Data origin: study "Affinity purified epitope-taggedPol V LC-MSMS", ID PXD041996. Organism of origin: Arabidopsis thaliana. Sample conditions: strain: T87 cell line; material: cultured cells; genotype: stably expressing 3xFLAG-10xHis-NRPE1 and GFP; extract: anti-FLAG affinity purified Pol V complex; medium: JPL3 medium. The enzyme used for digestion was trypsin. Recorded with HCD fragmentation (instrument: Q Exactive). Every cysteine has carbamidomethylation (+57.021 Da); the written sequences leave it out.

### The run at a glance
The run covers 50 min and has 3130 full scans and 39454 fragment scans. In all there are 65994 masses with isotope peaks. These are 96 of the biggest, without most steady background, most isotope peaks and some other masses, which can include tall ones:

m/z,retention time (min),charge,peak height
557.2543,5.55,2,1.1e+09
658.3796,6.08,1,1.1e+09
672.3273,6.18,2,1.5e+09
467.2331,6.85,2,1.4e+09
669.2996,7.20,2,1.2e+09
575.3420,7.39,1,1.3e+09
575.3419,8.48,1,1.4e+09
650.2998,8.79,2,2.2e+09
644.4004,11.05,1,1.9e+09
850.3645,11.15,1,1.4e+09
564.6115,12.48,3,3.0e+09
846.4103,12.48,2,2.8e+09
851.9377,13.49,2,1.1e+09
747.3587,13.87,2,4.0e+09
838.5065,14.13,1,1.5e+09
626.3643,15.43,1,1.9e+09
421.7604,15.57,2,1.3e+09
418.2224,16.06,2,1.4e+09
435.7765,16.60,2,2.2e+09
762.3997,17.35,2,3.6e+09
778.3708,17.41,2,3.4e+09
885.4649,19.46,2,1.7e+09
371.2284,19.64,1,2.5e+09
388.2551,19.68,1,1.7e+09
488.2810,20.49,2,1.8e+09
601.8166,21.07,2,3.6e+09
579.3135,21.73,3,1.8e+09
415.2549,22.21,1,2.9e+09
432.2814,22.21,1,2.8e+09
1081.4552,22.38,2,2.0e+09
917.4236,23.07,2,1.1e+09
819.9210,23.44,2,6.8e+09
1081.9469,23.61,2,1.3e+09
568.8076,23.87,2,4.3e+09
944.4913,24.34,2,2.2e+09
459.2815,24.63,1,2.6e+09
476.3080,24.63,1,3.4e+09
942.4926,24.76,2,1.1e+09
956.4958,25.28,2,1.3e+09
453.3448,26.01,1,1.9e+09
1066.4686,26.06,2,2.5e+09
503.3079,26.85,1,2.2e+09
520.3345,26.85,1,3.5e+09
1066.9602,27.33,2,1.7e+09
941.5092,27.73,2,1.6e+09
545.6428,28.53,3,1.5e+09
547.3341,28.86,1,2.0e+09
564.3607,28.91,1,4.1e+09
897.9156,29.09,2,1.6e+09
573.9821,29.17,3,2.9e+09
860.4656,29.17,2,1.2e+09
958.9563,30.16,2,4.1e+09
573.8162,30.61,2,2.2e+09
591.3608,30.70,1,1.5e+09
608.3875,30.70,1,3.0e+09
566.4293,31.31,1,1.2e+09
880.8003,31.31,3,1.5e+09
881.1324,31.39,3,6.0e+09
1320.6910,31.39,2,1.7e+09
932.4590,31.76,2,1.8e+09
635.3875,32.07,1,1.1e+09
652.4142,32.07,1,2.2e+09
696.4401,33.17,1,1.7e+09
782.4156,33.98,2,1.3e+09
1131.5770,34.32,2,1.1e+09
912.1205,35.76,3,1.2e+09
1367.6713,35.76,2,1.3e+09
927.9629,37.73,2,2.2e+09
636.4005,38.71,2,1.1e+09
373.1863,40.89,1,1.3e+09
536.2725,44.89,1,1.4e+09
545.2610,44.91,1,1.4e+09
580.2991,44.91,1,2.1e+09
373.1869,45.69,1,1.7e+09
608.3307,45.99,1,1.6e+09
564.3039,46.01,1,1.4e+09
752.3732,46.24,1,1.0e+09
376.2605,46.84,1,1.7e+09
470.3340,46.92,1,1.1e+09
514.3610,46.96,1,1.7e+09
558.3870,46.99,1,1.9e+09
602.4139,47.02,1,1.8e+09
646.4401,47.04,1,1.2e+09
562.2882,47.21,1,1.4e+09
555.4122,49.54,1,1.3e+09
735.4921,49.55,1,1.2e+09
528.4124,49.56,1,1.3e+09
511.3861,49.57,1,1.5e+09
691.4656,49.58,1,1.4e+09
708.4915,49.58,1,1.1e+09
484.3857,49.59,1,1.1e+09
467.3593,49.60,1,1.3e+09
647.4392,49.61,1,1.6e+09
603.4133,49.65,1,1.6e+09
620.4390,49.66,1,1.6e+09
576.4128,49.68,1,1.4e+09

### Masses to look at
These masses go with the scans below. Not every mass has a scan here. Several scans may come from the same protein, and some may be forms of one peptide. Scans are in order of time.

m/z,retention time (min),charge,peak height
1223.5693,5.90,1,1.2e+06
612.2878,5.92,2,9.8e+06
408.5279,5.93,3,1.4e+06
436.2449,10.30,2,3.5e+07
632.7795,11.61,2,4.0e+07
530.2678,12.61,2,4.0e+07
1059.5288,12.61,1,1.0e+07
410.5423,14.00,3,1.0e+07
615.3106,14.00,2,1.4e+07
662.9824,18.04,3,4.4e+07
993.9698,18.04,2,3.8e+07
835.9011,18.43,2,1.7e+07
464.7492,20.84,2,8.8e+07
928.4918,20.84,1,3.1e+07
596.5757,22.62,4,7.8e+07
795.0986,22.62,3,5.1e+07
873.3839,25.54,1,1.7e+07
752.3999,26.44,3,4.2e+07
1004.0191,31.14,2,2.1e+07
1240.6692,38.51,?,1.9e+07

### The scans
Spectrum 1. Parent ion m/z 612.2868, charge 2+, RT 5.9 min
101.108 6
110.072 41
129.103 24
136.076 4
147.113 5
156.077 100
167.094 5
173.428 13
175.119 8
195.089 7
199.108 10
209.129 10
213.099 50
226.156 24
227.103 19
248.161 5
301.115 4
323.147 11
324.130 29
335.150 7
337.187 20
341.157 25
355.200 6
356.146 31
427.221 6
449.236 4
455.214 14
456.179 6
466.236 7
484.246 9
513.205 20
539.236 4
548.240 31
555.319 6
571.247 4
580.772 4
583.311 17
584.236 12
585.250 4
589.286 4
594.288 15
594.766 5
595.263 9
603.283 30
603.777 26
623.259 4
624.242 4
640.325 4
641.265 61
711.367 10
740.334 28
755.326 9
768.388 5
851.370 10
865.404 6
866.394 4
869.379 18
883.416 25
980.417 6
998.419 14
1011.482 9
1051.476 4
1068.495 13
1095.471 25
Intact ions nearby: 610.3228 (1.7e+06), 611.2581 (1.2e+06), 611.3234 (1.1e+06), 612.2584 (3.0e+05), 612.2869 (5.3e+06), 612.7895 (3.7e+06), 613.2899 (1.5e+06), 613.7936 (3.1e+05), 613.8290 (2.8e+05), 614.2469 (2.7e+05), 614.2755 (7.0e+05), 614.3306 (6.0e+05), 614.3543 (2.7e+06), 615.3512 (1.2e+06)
Likeliest peptide: KPEEVGAGDQGH (prob. 0.99)
Fragment annotation: a1 at 101.108 | imm(H) at 110.072 | y1 at 156.077 | y2-H2O at 195.089 | int PE-CO at 199.108 | b2-NH3 at 209.129 | y2 at 213.099 | b2 at 226.156 | int PE at 227.103 | int GDQ at 301.115 | y3-H2O at 323.147 | y3-NH3 at 324.130 | b3-H2O at 337.187 | y3 at 341.157 | b3 at 355.200 | int PEE at 356.146 | int PEEV at 455.214 | y4 at 456.179 | b4-H2O at 466.236 | b4 at 484.246 | y5 at 513.205 | y11-H2O²⁺ at 539.236 | y11²⁺ at 548.240 | a5 at 555.319 | b5 at 583.311 | y6 at 584.236 | p-H2O²⁺ at 603.283 | p-NH3²⁺ at 603.777 | y7-H2O at 623.259 | y7-NH3 at 624.242 | b6 at 640.325 | y7 at 641.265 | b7 at 711.367 | y8 at 740.334 | b8 at 768.388 | y9-H2O at 851.370 | b9-H2O at 865.404 | b9-NH3 at 866.394 | y9 at 869.379 | b9 at 883.416 | y10-H2O at 980.417 | y10 at 998.419 | b10 at 1011.482 | b11-NH3 at 1051.476 | b11 at 1068.495 | y11 at 1095.471

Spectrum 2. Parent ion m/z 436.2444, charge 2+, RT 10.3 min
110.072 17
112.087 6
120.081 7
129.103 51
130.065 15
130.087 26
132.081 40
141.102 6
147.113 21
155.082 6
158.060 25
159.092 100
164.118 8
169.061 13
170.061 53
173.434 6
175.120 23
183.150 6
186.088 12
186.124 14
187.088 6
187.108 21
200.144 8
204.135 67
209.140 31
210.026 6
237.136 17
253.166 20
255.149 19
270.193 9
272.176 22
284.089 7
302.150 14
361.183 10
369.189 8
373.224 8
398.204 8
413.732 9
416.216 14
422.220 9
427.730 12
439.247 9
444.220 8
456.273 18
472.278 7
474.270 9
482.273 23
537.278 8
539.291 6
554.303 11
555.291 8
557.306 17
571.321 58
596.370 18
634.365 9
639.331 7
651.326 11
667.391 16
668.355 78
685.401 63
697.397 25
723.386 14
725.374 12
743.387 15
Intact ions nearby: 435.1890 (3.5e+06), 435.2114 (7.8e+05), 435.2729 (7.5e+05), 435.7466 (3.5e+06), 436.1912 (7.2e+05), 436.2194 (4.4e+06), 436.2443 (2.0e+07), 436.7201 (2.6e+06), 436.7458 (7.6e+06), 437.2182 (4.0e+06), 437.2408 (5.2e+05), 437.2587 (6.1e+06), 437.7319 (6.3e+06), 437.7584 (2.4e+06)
Likeliest peptide: WLRPDGK (prob. 0.98)
Fragment annotation: imm(R-NH3) at 112.087 | y1-H2O at 129.103 | y1-NH3 at 130.087 | y1 at 147.113 | imm(W) at 159.092 | y2-H2O at 186.124 | y2-NH3 at 187.108 | y2 at 204.135 | int LR at 270.193 | a2 at 272.176 | int RPD at 369.189 | y4-H2O at 398.204 | y4 at 416.216 | p-NH3²⁺ at 427.730 | b3-NH3 at 439.247 | b3 at 456.273 | int LRPD at 482.273 | y5-H2O at 554.303 | y5-NH3 at 555.291 | b5-NH3 at 651.326 | y6-H2O at 667.391 | b5 at 668.355 | y6 at 685.401 | b6 at 725.374

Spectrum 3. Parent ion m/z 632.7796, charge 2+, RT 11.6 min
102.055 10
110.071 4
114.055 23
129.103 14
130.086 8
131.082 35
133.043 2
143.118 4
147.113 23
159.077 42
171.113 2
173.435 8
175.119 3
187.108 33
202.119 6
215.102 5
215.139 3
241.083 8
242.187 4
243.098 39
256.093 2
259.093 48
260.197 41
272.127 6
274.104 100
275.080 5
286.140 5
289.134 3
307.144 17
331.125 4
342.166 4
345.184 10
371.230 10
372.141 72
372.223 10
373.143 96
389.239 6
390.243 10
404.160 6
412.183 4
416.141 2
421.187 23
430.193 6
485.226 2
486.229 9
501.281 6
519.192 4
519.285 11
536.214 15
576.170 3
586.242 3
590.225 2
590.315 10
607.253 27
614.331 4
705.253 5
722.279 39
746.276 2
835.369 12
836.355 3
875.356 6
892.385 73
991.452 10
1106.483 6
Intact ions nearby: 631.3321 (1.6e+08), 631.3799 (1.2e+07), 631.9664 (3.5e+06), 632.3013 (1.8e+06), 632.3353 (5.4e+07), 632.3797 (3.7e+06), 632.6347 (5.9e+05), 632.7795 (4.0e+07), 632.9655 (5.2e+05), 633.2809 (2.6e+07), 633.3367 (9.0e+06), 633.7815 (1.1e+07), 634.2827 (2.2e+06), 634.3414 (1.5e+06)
Likeliest peptide: SADVGLDADNCK (prob. 0.99)
Fragment annotation: y1-H2O at 129.103 | y1-NH3 at 130.086 | a2 at 131.082 | imm(C(cam)) at 133.043 | int GL-CO at 143.118 | y1 at 147.113 | b2 at 159.077 | int GL at 171.113 | int DV-CO at 187.108 | int DV at 215.102 | b3-H2O at 256.093 | int DVG at 272.127 | b3 at 274.104 | int NC at 275.080 | int ADV at 286.140 | y2-H2O at 289.134 | y2 at 307.144 | y3-NH3 at 404.160 | b5-H2O at 412.183 | int DADN at 416.141 | y3 at 421.187 | b5 at 430.193 | y4-NH3 at 519.192 | y4 at 536.214 | y5-NH3 at 590.225 | y5 at 607.253 | y6-NH3 at 705.253 | y6 at 722.279 | y7 at 835.369 | y8-NH3 at 875.356 | y8 at 892.385 | y9 at 991.452 | y10 at 1106.483

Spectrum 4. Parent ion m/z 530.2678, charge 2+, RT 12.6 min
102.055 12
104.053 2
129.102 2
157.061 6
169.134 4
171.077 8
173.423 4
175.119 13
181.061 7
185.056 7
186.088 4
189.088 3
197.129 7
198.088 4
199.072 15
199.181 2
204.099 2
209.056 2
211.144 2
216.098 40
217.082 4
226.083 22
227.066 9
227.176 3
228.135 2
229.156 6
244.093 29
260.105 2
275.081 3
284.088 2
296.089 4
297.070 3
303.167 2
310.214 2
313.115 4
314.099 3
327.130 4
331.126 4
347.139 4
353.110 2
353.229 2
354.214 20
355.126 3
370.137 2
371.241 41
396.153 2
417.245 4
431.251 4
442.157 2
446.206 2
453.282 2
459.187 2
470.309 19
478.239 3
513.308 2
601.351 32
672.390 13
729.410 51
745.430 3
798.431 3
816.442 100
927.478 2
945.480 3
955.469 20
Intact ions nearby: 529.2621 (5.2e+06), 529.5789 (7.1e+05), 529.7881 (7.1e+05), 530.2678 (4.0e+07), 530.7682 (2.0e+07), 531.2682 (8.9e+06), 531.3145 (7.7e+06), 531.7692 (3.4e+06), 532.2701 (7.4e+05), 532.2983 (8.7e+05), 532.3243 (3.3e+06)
Likeliest peptide: NESGAMVPVR (prob. 0.99)
Fragment annotation: imm(E) at 102.055 | imm(M) at 104.053 | int VP-CO at 169.134 | y1 at 175.119 | int ES-CO at 189.088 | int VP at 197.129 | int ES-H2O at 199.072 | a2 at 216.098 | int ES at 217.082 | b2-H2O at 226.083 | b2-NH3 at 227.066 | b2 at 244.093 | int GAM at 260.105 | b3-H2O at 313.115 | b3-NH3 at 314.099 | b3 at 331.126 | int SGAM at 347.139 | y3-H2O at 353.229 | y3-NH3 at 354.214 | b4-H2O at 370.137 | y3 at 371.241 | b5-NH3 at 442.157 | y4-NH3 at 453.282 | b5 at 459.187 | y4 at 470.309 | y5 at 601.351 | y6 at 672.390 | y7 at 729.410 | y8-H2O at 798.431 | y8 at 816.442 | y9-H2O at 927.478 | y9 at 945.480

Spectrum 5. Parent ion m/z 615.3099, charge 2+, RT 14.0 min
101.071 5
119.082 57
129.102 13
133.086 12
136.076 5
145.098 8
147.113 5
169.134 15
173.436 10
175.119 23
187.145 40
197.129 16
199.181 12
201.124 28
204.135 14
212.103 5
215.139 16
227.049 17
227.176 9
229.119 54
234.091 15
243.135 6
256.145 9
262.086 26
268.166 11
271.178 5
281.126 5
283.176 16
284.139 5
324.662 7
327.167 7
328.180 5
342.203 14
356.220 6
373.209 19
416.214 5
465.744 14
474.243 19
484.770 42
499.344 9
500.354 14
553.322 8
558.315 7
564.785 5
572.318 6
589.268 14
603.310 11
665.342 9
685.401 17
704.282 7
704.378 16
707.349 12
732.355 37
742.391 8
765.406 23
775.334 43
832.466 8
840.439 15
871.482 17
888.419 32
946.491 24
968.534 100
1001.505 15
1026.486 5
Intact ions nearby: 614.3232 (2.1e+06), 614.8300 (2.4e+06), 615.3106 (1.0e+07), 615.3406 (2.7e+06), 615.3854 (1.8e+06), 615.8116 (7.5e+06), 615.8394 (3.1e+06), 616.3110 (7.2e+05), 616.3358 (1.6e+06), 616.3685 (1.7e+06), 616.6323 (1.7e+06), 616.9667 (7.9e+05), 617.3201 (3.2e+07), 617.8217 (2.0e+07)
Against scan 2, the neutral mass is about 358.13 Da heavier. Recurring here: that scan's y1, y2, y4 and y6. Moved by the same mass: scan 2's b5 to 1026.486 (b8 here).
Likeliest peptide: TCPWLRPDGK (prob. 0.99)
Fragment annotation: y1-H2O at 129.102 | y1 at 147.113 | y2 at 204.135 | a2 at 234.091 | b2 at 262.086 | y4 at 416.214 | y8²⁺ at 484.770 | int PWLR at 553.322 | y9²⁺ at 564.785 | y5 at 572.318 | y6 at 685.401 | int PWLRPD at 765.406 | y7 at 871.482 | y8 at 968.534 | b8 at 1026.486

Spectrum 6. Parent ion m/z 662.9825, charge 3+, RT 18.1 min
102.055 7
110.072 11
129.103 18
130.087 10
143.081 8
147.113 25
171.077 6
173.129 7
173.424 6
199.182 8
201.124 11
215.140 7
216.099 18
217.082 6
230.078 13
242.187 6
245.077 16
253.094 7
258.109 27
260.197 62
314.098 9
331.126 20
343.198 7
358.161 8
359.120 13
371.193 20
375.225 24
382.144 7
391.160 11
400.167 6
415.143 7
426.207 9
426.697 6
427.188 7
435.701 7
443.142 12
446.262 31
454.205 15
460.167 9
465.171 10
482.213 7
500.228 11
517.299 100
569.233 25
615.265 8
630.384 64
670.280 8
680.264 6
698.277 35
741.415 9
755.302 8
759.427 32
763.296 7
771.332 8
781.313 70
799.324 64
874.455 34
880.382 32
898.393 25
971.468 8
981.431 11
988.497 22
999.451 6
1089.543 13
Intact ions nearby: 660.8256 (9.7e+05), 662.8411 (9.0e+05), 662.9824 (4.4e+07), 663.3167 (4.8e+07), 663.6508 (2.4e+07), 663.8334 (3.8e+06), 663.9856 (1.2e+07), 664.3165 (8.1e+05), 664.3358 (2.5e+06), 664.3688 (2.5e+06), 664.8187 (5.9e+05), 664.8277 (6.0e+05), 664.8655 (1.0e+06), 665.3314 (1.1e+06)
Likeliest peptide: STQHDETVTNDEIAADLK (prob. 0.99)
Fragment annotation: imm(E) at 102.055 | imm(H) at 110.072 | y1-H2O at 129.103 | y1-NH3 at 130.087 | int AA at 143.081 | y1 at 147.113 | b2-H2O at 171.077 | int TV-CO at 173.129 | int TV at 201.124 | int TN at 216.099 | int DE-CO at 217.082 | int ND at 230.078 | y2-H2O at 242.187 | int DE at 245.077 | int HD at 253.094 | int AAD at 258.109 | y2 at 260.197 | int TND at 331.126 | int DEI at 358.161 | int NDE at 359.120 | int IAAD at 371.193 | y3 at 375.225 | b7-H2O²⁺ at 391.160 | b7²⁺ at 400.167 | a4 at 426.207 | y4 at 446.262 | b4 at 454.205 | int TNDE at 460.167 | b9²⁺ at 500.228 | y5 at 517.299 | b5 at 569.233 | y6 at 630.384 | b12-H2O²⁺ at 670.280 | b6-H2O at 680.264 | b6 at 698.277 | y7-H2O at 741.415 | y7 at 759.427 | a7 at 771.332 | b7-H2O at 781.313 | b7 at 799.324 | y8 at 874.455 | b8-H2O at 880.382 | b8 at 898.393 | y9-NH3 at 971.468 | b9-H2O at 981.431 | y9 at 988.497 | y10 at 1089.543

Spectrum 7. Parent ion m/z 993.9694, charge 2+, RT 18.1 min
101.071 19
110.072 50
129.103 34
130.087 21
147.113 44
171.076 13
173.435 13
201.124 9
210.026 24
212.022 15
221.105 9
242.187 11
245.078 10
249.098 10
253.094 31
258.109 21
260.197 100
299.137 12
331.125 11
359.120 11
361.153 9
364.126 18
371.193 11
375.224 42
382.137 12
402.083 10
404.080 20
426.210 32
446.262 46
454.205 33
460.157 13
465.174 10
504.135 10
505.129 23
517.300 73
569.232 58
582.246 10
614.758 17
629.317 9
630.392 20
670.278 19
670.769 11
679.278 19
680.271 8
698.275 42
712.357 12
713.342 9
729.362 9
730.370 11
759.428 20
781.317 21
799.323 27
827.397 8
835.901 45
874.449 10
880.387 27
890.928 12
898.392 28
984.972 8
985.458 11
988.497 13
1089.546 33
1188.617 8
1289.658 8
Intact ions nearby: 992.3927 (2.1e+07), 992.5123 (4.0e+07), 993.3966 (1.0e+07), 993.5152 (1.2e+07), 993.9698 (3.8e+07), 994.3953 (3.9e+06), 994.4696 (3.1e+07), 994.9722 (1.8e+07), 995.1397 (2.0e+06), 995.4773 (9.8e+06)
Same neutral mass as scan 6, at another charge and at about the same time. Recurring here: scan 6's y2, y3, y4, y5, y7, y8, y9 and y10.
Likeliest peptide: STQHDETVTNDEIAADLK (prob. 0.99)
Fragment annotation: imm(Q) at 101.071 | imm(H) at 110.072 | y1-H2O at 129.103 | y1-NH3 at 130.087 | y1 at 147.113 | b2-H2O at 171.076 | int TV at 201.124 | y2-H2O at 242.187 | int DE at 245.078 | int HD at 253.094 | int AAD at 258.109 | y2 at 260.197 | b3-H2O at 299.137 | int TND at 331.125 | int NDE at 359.120 | int HDE-H2O at 364.126 | int IAAD at 371.193 | y3 at 375.224 | int HDE at 382.137 | a4 at 426.210 | y4 at 446.262 | b4 at 454.205 | y5 at 517.300 | b5 at 569.232 | b11²⁺ at 614.758 | b12-H2O²⁺ at 670.278 | b12-NH3²⁺ at 670.769 | b12²⁺ at 679.278 | b6-H2O at 680.271 | b6 at 698.275 | y7 at 759.428 | b7-H2O at 781.317 | b7 at 799.323 | y15²⁺ at 835.901 | y8 at 874.449 | b8-H2O at 880.387 | y16-H2O²⁺ at 890.928 | b8 at 898.392 | p-NH3²⁺ at 985.458 | y9 at 988.497 | y10 at 1089.546 | y11 at 1188.617 | y12 at 1289.658

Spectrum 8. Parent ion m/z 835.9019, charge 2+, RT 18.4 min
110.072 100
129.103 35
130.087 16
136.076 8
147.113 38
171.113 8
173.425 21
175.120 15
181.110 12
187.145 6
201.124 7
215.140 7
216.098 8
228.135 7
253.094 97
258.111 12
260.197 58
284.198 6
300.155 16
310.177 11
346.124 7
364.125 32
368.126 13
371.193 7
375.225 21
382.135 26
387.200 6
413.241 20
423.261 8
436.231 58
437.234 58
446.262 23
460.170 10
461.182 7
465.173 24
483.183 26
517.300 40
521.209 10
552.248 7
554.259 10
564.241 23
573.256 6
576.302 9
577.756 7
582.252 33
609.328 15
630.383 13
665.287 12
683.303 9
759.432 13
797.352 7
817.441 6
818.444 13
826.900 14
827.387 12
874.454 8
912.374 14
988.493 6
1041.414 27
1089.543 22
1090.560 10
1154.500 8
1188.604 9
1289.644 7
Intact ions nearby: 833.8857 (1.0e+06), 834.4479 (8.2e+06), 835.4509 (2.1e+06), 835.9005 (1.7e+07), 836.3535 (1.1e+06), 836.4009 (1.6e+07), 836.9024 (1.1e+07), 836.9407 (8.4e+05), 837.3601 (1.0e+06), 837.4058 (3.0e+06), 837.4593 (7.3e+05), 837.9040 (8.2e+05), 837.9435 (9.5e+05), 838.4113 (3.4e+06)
Against scan 7, this peptide measures about 316.13 Da lighter. Recurring here: that scan's y4, y5, y7, y8, y9, y10, y11 and y12. Moved by the same mass, divided by the ion's charge: scan 7's b5 to 253.094 (b2 here), b6 to 382.135 (b3 here), b7 to 483.183 (b4 here), b8 to 582.252 (b5 here), b12²⁺ to 521.209 (b9²⁺ here).
Likeliest peptide: HDETVTNDEIAADLK (prob. 0.99)
Fragment annotation: imm(H) at 110.072 | y1-H2O at 129.103 | y1-NH3 at 130.087 | y1 at 147.113 | int TV at 201.124 | int TN at 216.098 | b2 at 253.094 | int AAD at 258.111 | y2 at 260.197 | int ADL at 300.155 | int DET at 346.124 | b3-H2O at 364.125 | int IAAD at 371.193 | y3 at 375.225 | b3 at 382.135 | y4 at 446.262 | int TNDE at 460.170 | b4-H2O at 465.173 | b4 at 483.183 | y5 at 517.300 | b9²⁺ at 521.209 | a5 at 554.259 | b5-H2O at 564.241 | b10²⁺ at 577.756 | b5 at 582.252 | y6 at 630.383 | b6-H2O at 665.287 | b6 at 683.303 | y7 at 759.432 | b7 at 797.352 | p-H2O²⁺ at 826.900 | p-NH3²⁺ at 827.387 | y8 at 874.454 | b8 at 912.374 | y9 at 988.493 | b9 at 1041.414 | y10 at 1089.543 | b10 at 1154.500 | y11 at 1188.604 | y12 at 1289.644

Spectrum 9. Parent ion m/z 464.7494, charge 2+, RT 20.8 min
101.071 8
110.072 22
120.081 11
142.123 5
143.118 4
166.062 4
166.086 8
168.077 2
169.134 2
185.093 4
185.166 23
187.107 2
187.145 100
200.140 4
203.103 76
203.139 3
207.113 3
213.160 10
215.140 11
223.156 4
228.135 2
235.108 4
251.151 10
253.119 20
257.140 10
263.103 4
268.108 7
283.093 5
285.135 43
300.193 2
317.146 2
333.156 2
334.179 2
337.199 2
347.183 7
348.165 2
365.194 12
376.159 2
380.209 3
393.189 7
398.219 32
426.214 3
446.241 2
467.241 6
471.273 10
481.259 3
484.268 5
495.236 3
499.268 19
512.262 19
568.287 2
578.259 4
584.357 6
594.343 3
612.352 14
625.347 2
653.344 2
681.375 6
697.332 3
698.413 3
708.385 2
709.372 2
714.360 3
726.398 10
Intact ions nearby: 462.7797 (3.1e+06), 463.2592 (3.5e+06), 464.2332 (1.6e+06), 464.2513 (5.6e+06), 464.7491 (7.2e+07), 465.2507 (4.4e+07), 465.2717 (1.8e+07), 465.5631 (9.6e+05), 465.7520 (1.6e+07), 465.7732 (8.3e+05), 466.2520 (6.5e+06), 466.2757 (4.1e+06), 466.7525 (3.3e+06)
Likeliest peptide: TIFHLNPS (prob. 0.90)
Fragment annotation: imm(H) at 110.072 | imm(F) at 120.081 | y2-H2O at 185.093 | a2 at 187.145 | int LN-CO at 200.140 | y2 at 203.103 | b2 at 215.140 | int HL-CO at 223.156 | int LN at 228.135 | int HL at 251.151 | int FH-CO at 257.140 | int FH at 285.135 | y3 at 317.146 | int HLN at 365.194 | int IFH at 398.219 | a4 at 471.273 | b4-H2O at 481.259 | b4 at 499.268 | int FHLN at 512.262 | a5 at 584.357 | b5-H2O at 594.343 | b5 at 612.352 | y6-NH3 at 697.332 | b6-H2O at 708.385 | b6-NH3 at 709.372 | y6 at 714.360 | b6 at 726.398

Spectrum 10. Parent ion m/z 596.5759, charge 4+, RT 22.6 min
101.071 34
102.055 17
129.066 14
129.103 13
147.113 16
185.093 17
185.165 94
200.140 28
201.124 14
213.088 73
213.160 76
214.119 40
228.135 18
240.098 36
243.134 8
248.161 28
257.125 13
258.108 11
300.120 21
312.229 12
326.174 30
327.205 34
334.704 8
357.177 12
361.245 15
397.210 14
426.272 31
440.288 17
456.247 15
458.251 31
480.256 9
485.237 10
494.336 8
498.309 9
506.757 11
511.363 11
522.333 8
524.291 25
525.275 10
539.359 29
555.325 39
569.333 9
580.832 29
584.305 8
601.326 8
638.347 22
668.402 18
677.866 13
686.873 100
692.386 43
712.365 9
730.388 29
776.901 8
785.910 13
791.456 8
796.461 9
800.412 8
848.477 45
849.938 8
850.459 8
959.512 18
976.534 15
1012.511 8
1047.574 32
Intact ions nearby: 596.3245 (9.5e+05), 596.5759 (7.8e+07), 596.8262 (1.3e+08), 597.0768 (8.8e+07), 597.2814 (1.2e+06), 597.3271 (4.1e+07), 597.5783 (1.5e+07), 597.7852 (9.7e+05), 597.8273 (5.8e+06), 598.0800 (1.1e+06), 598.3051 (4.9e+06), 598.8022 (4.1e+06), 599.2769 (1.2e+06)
Likeliest peptide: VLVNIEQQSPDIAQGVHGHLTK (prob. 0.99)
Fragment annotation: imm(Q) at 101.071 | imm(E) at 102.055 | y1-H2O at 129.103 | y1 at 147.113 | int SP at 185.093 | a2 at 185.165 | int NI-CO at 200.140 | int PD at 213.088 | b2 at 213.160 | int VN at 214.119 | int NI at 228.135 | int EQ-H2O at 240.098 | int IE at 243.134 | y2 at 248.161 | int QQ at 257.125 | int EQ at 258.108 | int SPD at 300.120 | b3 at 312.229 | int PDI at 326.174 | int LVN at 327.205 | int NIE at 357.177 | y3 at 361.245 | int PDIA at 397.210 | b4 at 426.272 | int LVNI at 440.288 | int VNIE at 456.247 | y13³⁺ at 458.251 | y9-NH3²⁺ at 480.256 | int NIEQ at 485.237 | y4 at 498.309 | a5 at 511.363 | b5-NH3 at 522.333 | y10²⁺ at 524.291 | b5 at 539.359 | y5 at 555.325 | y11²⁺ at 580.832 | y12²⁺ at 638.347 | b6 at 668.402 | y13-H2O²⁺ at 677.866 | y13²⁺ at 686.873 | y6 at 692.386 | y14²⁺ at 730.388 | y15-NH3²⁺ at 785.910 | y7 at 791.456 | b7 at 796.461 | y8 at 848.477 | y16-NH3²⁺ at 849.938 | y9-NH3 at 959.512 | y9 at 976.534 | y10 at 1047.574

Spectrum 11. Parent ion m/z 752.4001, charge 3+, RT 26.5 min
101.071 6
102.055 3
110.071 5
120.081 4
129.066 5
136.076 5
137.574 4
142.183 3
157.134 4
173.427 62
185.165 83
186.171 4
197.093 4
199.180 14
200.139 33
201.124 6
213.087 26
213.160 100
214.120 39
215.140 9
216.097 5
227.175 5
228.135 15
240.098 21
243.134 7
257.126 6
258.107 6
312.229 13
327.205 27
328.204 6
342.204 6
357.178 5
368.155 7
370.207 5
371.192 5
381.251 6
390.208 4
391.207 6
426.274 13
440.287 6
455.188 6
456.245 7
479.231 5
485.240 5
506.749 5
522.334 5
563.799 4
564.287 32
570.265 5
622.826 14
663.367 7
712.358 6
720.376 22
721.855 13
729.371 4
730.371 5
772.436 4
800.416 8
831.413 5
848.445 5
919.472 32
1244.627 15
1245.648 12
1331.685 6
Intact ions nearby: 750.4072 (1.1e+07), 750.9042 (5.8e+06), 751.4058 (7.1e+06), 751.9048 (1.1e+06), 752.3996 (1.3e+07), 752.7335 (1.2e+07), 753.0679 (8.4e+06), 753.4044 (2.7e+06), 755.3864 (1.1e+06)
Compared with scan 10, the neutral mass is about 128.10 Da lighter. Shared peaks include scan 10's b2, b3 and b4. Moved by the same mass: scan 10's y4 to 370.207 (y3 here), y6 to 564.287 (y5 here), y7 to 663.367 (y6 here), y8 to 720.376 (y7 here), y9 to 848.445 (y8 here).
Likeliest peptide: VLVNIEQQSPDIAQGVHGHLT (prob. 0.99)
Fragment annotation: imm(Q) at 101.071 | y1-H2O at 102.055 | imm(H) at 110.071 | a2 at 185.165 | a2 M+1 at 186.171 | int NI-CO at 200.139 | int PD at 213.087 | b2 at 213.160 | y4²⁺ at 214.120 | y2-H2O at 215.140 | int QS at 216.097 | int NI at 228.135 | int EQ-H2O at 240.098 | int IE at 243.134 | int QQ at 257.126 | int EQ at 258.107 | b3 at 312.229 | int LVN at 327.205 | int NIE at 357.178 | y3 at 370.207 | int IEQ at 371.192 | b4 at 426.274 | int LVNI at 440.287 | int VNIE at 456.245 | int NIEQ at 485.240 | b5-NH3 at 522.334 | y5 at 564.287 | y12²⁺ at 622.826 | y6 at 663.367 | y7 at 720.376 | y14-NH3²⁺ at 721.855 | y14²⁺ at 730.371 | y8-NH3 at 831.413 | y8 at 848.445 | y9 at 919.472 | y12 at 1244.627 | y13 at 1331.685

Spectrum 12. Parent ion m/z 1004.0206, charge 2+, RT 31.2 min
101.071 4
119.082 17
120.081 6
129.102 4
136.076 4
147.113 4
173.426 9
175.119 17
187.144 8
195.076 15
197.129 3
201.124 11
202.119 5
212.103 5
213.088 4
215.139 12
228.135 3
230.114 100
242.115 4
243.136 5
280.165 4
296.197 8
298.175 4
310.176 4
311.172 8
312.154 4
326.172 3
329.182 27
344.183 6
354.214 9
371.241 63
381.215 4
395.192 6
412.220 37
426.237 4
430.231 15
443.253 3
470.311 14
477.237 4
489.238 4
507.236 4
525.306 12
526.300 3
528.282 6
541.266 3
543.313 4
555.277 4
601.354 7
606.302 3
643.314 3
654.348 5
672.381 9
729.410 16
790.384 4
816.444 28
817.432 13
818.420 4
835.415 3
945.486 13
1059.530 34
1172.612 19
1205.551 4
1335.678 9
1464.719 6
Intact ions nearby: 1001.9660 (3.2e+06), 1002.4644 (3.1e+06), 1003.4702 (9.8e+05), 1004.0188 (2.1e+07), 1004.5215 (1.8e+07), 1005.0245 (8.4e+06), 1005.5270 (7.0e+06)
Against scan 4, this peptide measures about 947.51 Da heavier. The peaks in common include scan 4's y1, y3, y4, y5, y6, y7, y8 and y9.
Likeliest peptide: TQVTIEYINESGAMVPVR (prob. 0.99)
Fragment annotation: imm(Q) at 101.071 | imm(Y) at 136.076 | y1 at 175.119 | int TI-CO at 187.144 | int VP at 197.129 | int VT at 201.124 | a2 at 202.119 | b2-H2O at 212.103 | b2-NH3 at 213.088 | int TI at 215.139 | int QV at 228.135 | b2 at 230.114 | int IE at 243.136 | int VPV at 296.197 | b3-H2O at 311.172 | b3-NH3 at 312.154 | int TIE-H2O at 326.172 | b3 at 329.182 | int TIE at 344.183 | y3-NH3 at 354.214 | y3 at 371.241 | b4-H2O at 412.220 | b4 at 430.231 | int VTIE at 443.253 | y4 at 470.311 | b5-H2O at 525.306 | b5 at 543.313 | y5 at 601.354 | b6-H2O at 654.348 | y6 at 672.381 | y7 at 729.410 | y8 at 816.444 | b7 at 835.415 | y9 at 945.486 | y10 at 1059.530 | y11 at 1172.612 | y12 at 1335.678 | y13 at 1464.719

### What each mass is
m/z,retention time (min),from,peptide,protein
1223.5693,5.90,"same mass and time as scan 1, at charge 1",KPEEVGAGDQGH,METK4
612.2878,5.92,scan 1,KPEEVGAGDQGH,METK4
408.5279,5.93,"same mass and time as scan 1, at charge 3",KPEEVGAGDQGH,METK4
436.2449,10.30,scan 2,WLRPDGK,METK4 (or a close relative)
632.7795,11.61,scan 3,SADVGLDADNCK,METK4
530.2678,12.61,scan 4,NESGAMVPVR,METK4
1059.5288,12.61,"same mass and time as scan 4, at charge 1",NESGAMVPVR,METK4
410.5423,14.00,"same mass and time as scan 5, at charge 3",TCPWLRPDGK,METK4 (or a close relative)
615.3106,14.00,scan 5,TCPWLRPDGK,METK4 (or a close relative)
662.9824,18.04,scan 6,STQHDETVTNDEIAADLK,METK4 (or a close relative)
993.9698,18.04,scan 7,STQHDETVTNDEIAADLK,METK4 (or a close relative)
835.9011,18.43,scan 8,HDETVTNDEIAADLK,METK4 (or a close relative)
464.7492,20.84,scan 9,TIFHLNPS,METK4 (or a close relative)
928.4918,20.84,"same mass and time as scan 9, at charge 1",TIFHLNPS,METK4 (or a close relative)
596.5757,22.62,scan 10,VLVNIEQQSPDIAQGVHGHLTK,METK4 (or a close relative)
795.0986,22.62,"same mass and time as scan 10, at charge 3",VLVNIEQQSPDIAQGVHGHLTK,METK4 (or a close relative)
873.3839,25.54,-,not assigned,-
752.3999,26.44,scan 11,VLVNIEQQSPDIAQGVHGHLT,METK4 (or a close relative)
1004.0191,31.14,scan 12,TQVTIEYINESGAMVPVR,METK4
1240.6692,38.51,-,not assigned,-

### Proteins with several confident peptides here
- Scans 1, 2, 3, 4, 5, 6, 7, 8, 9, 10, 11 and 12: 11 peptides of S-adenosylmethionine synthase 4 (METK4, Q9LUT2). These scans cover residues 80-125, 160-187, 194-211 and 228-235 of its 393 residues. 7 of the peptides could also come from a close relative.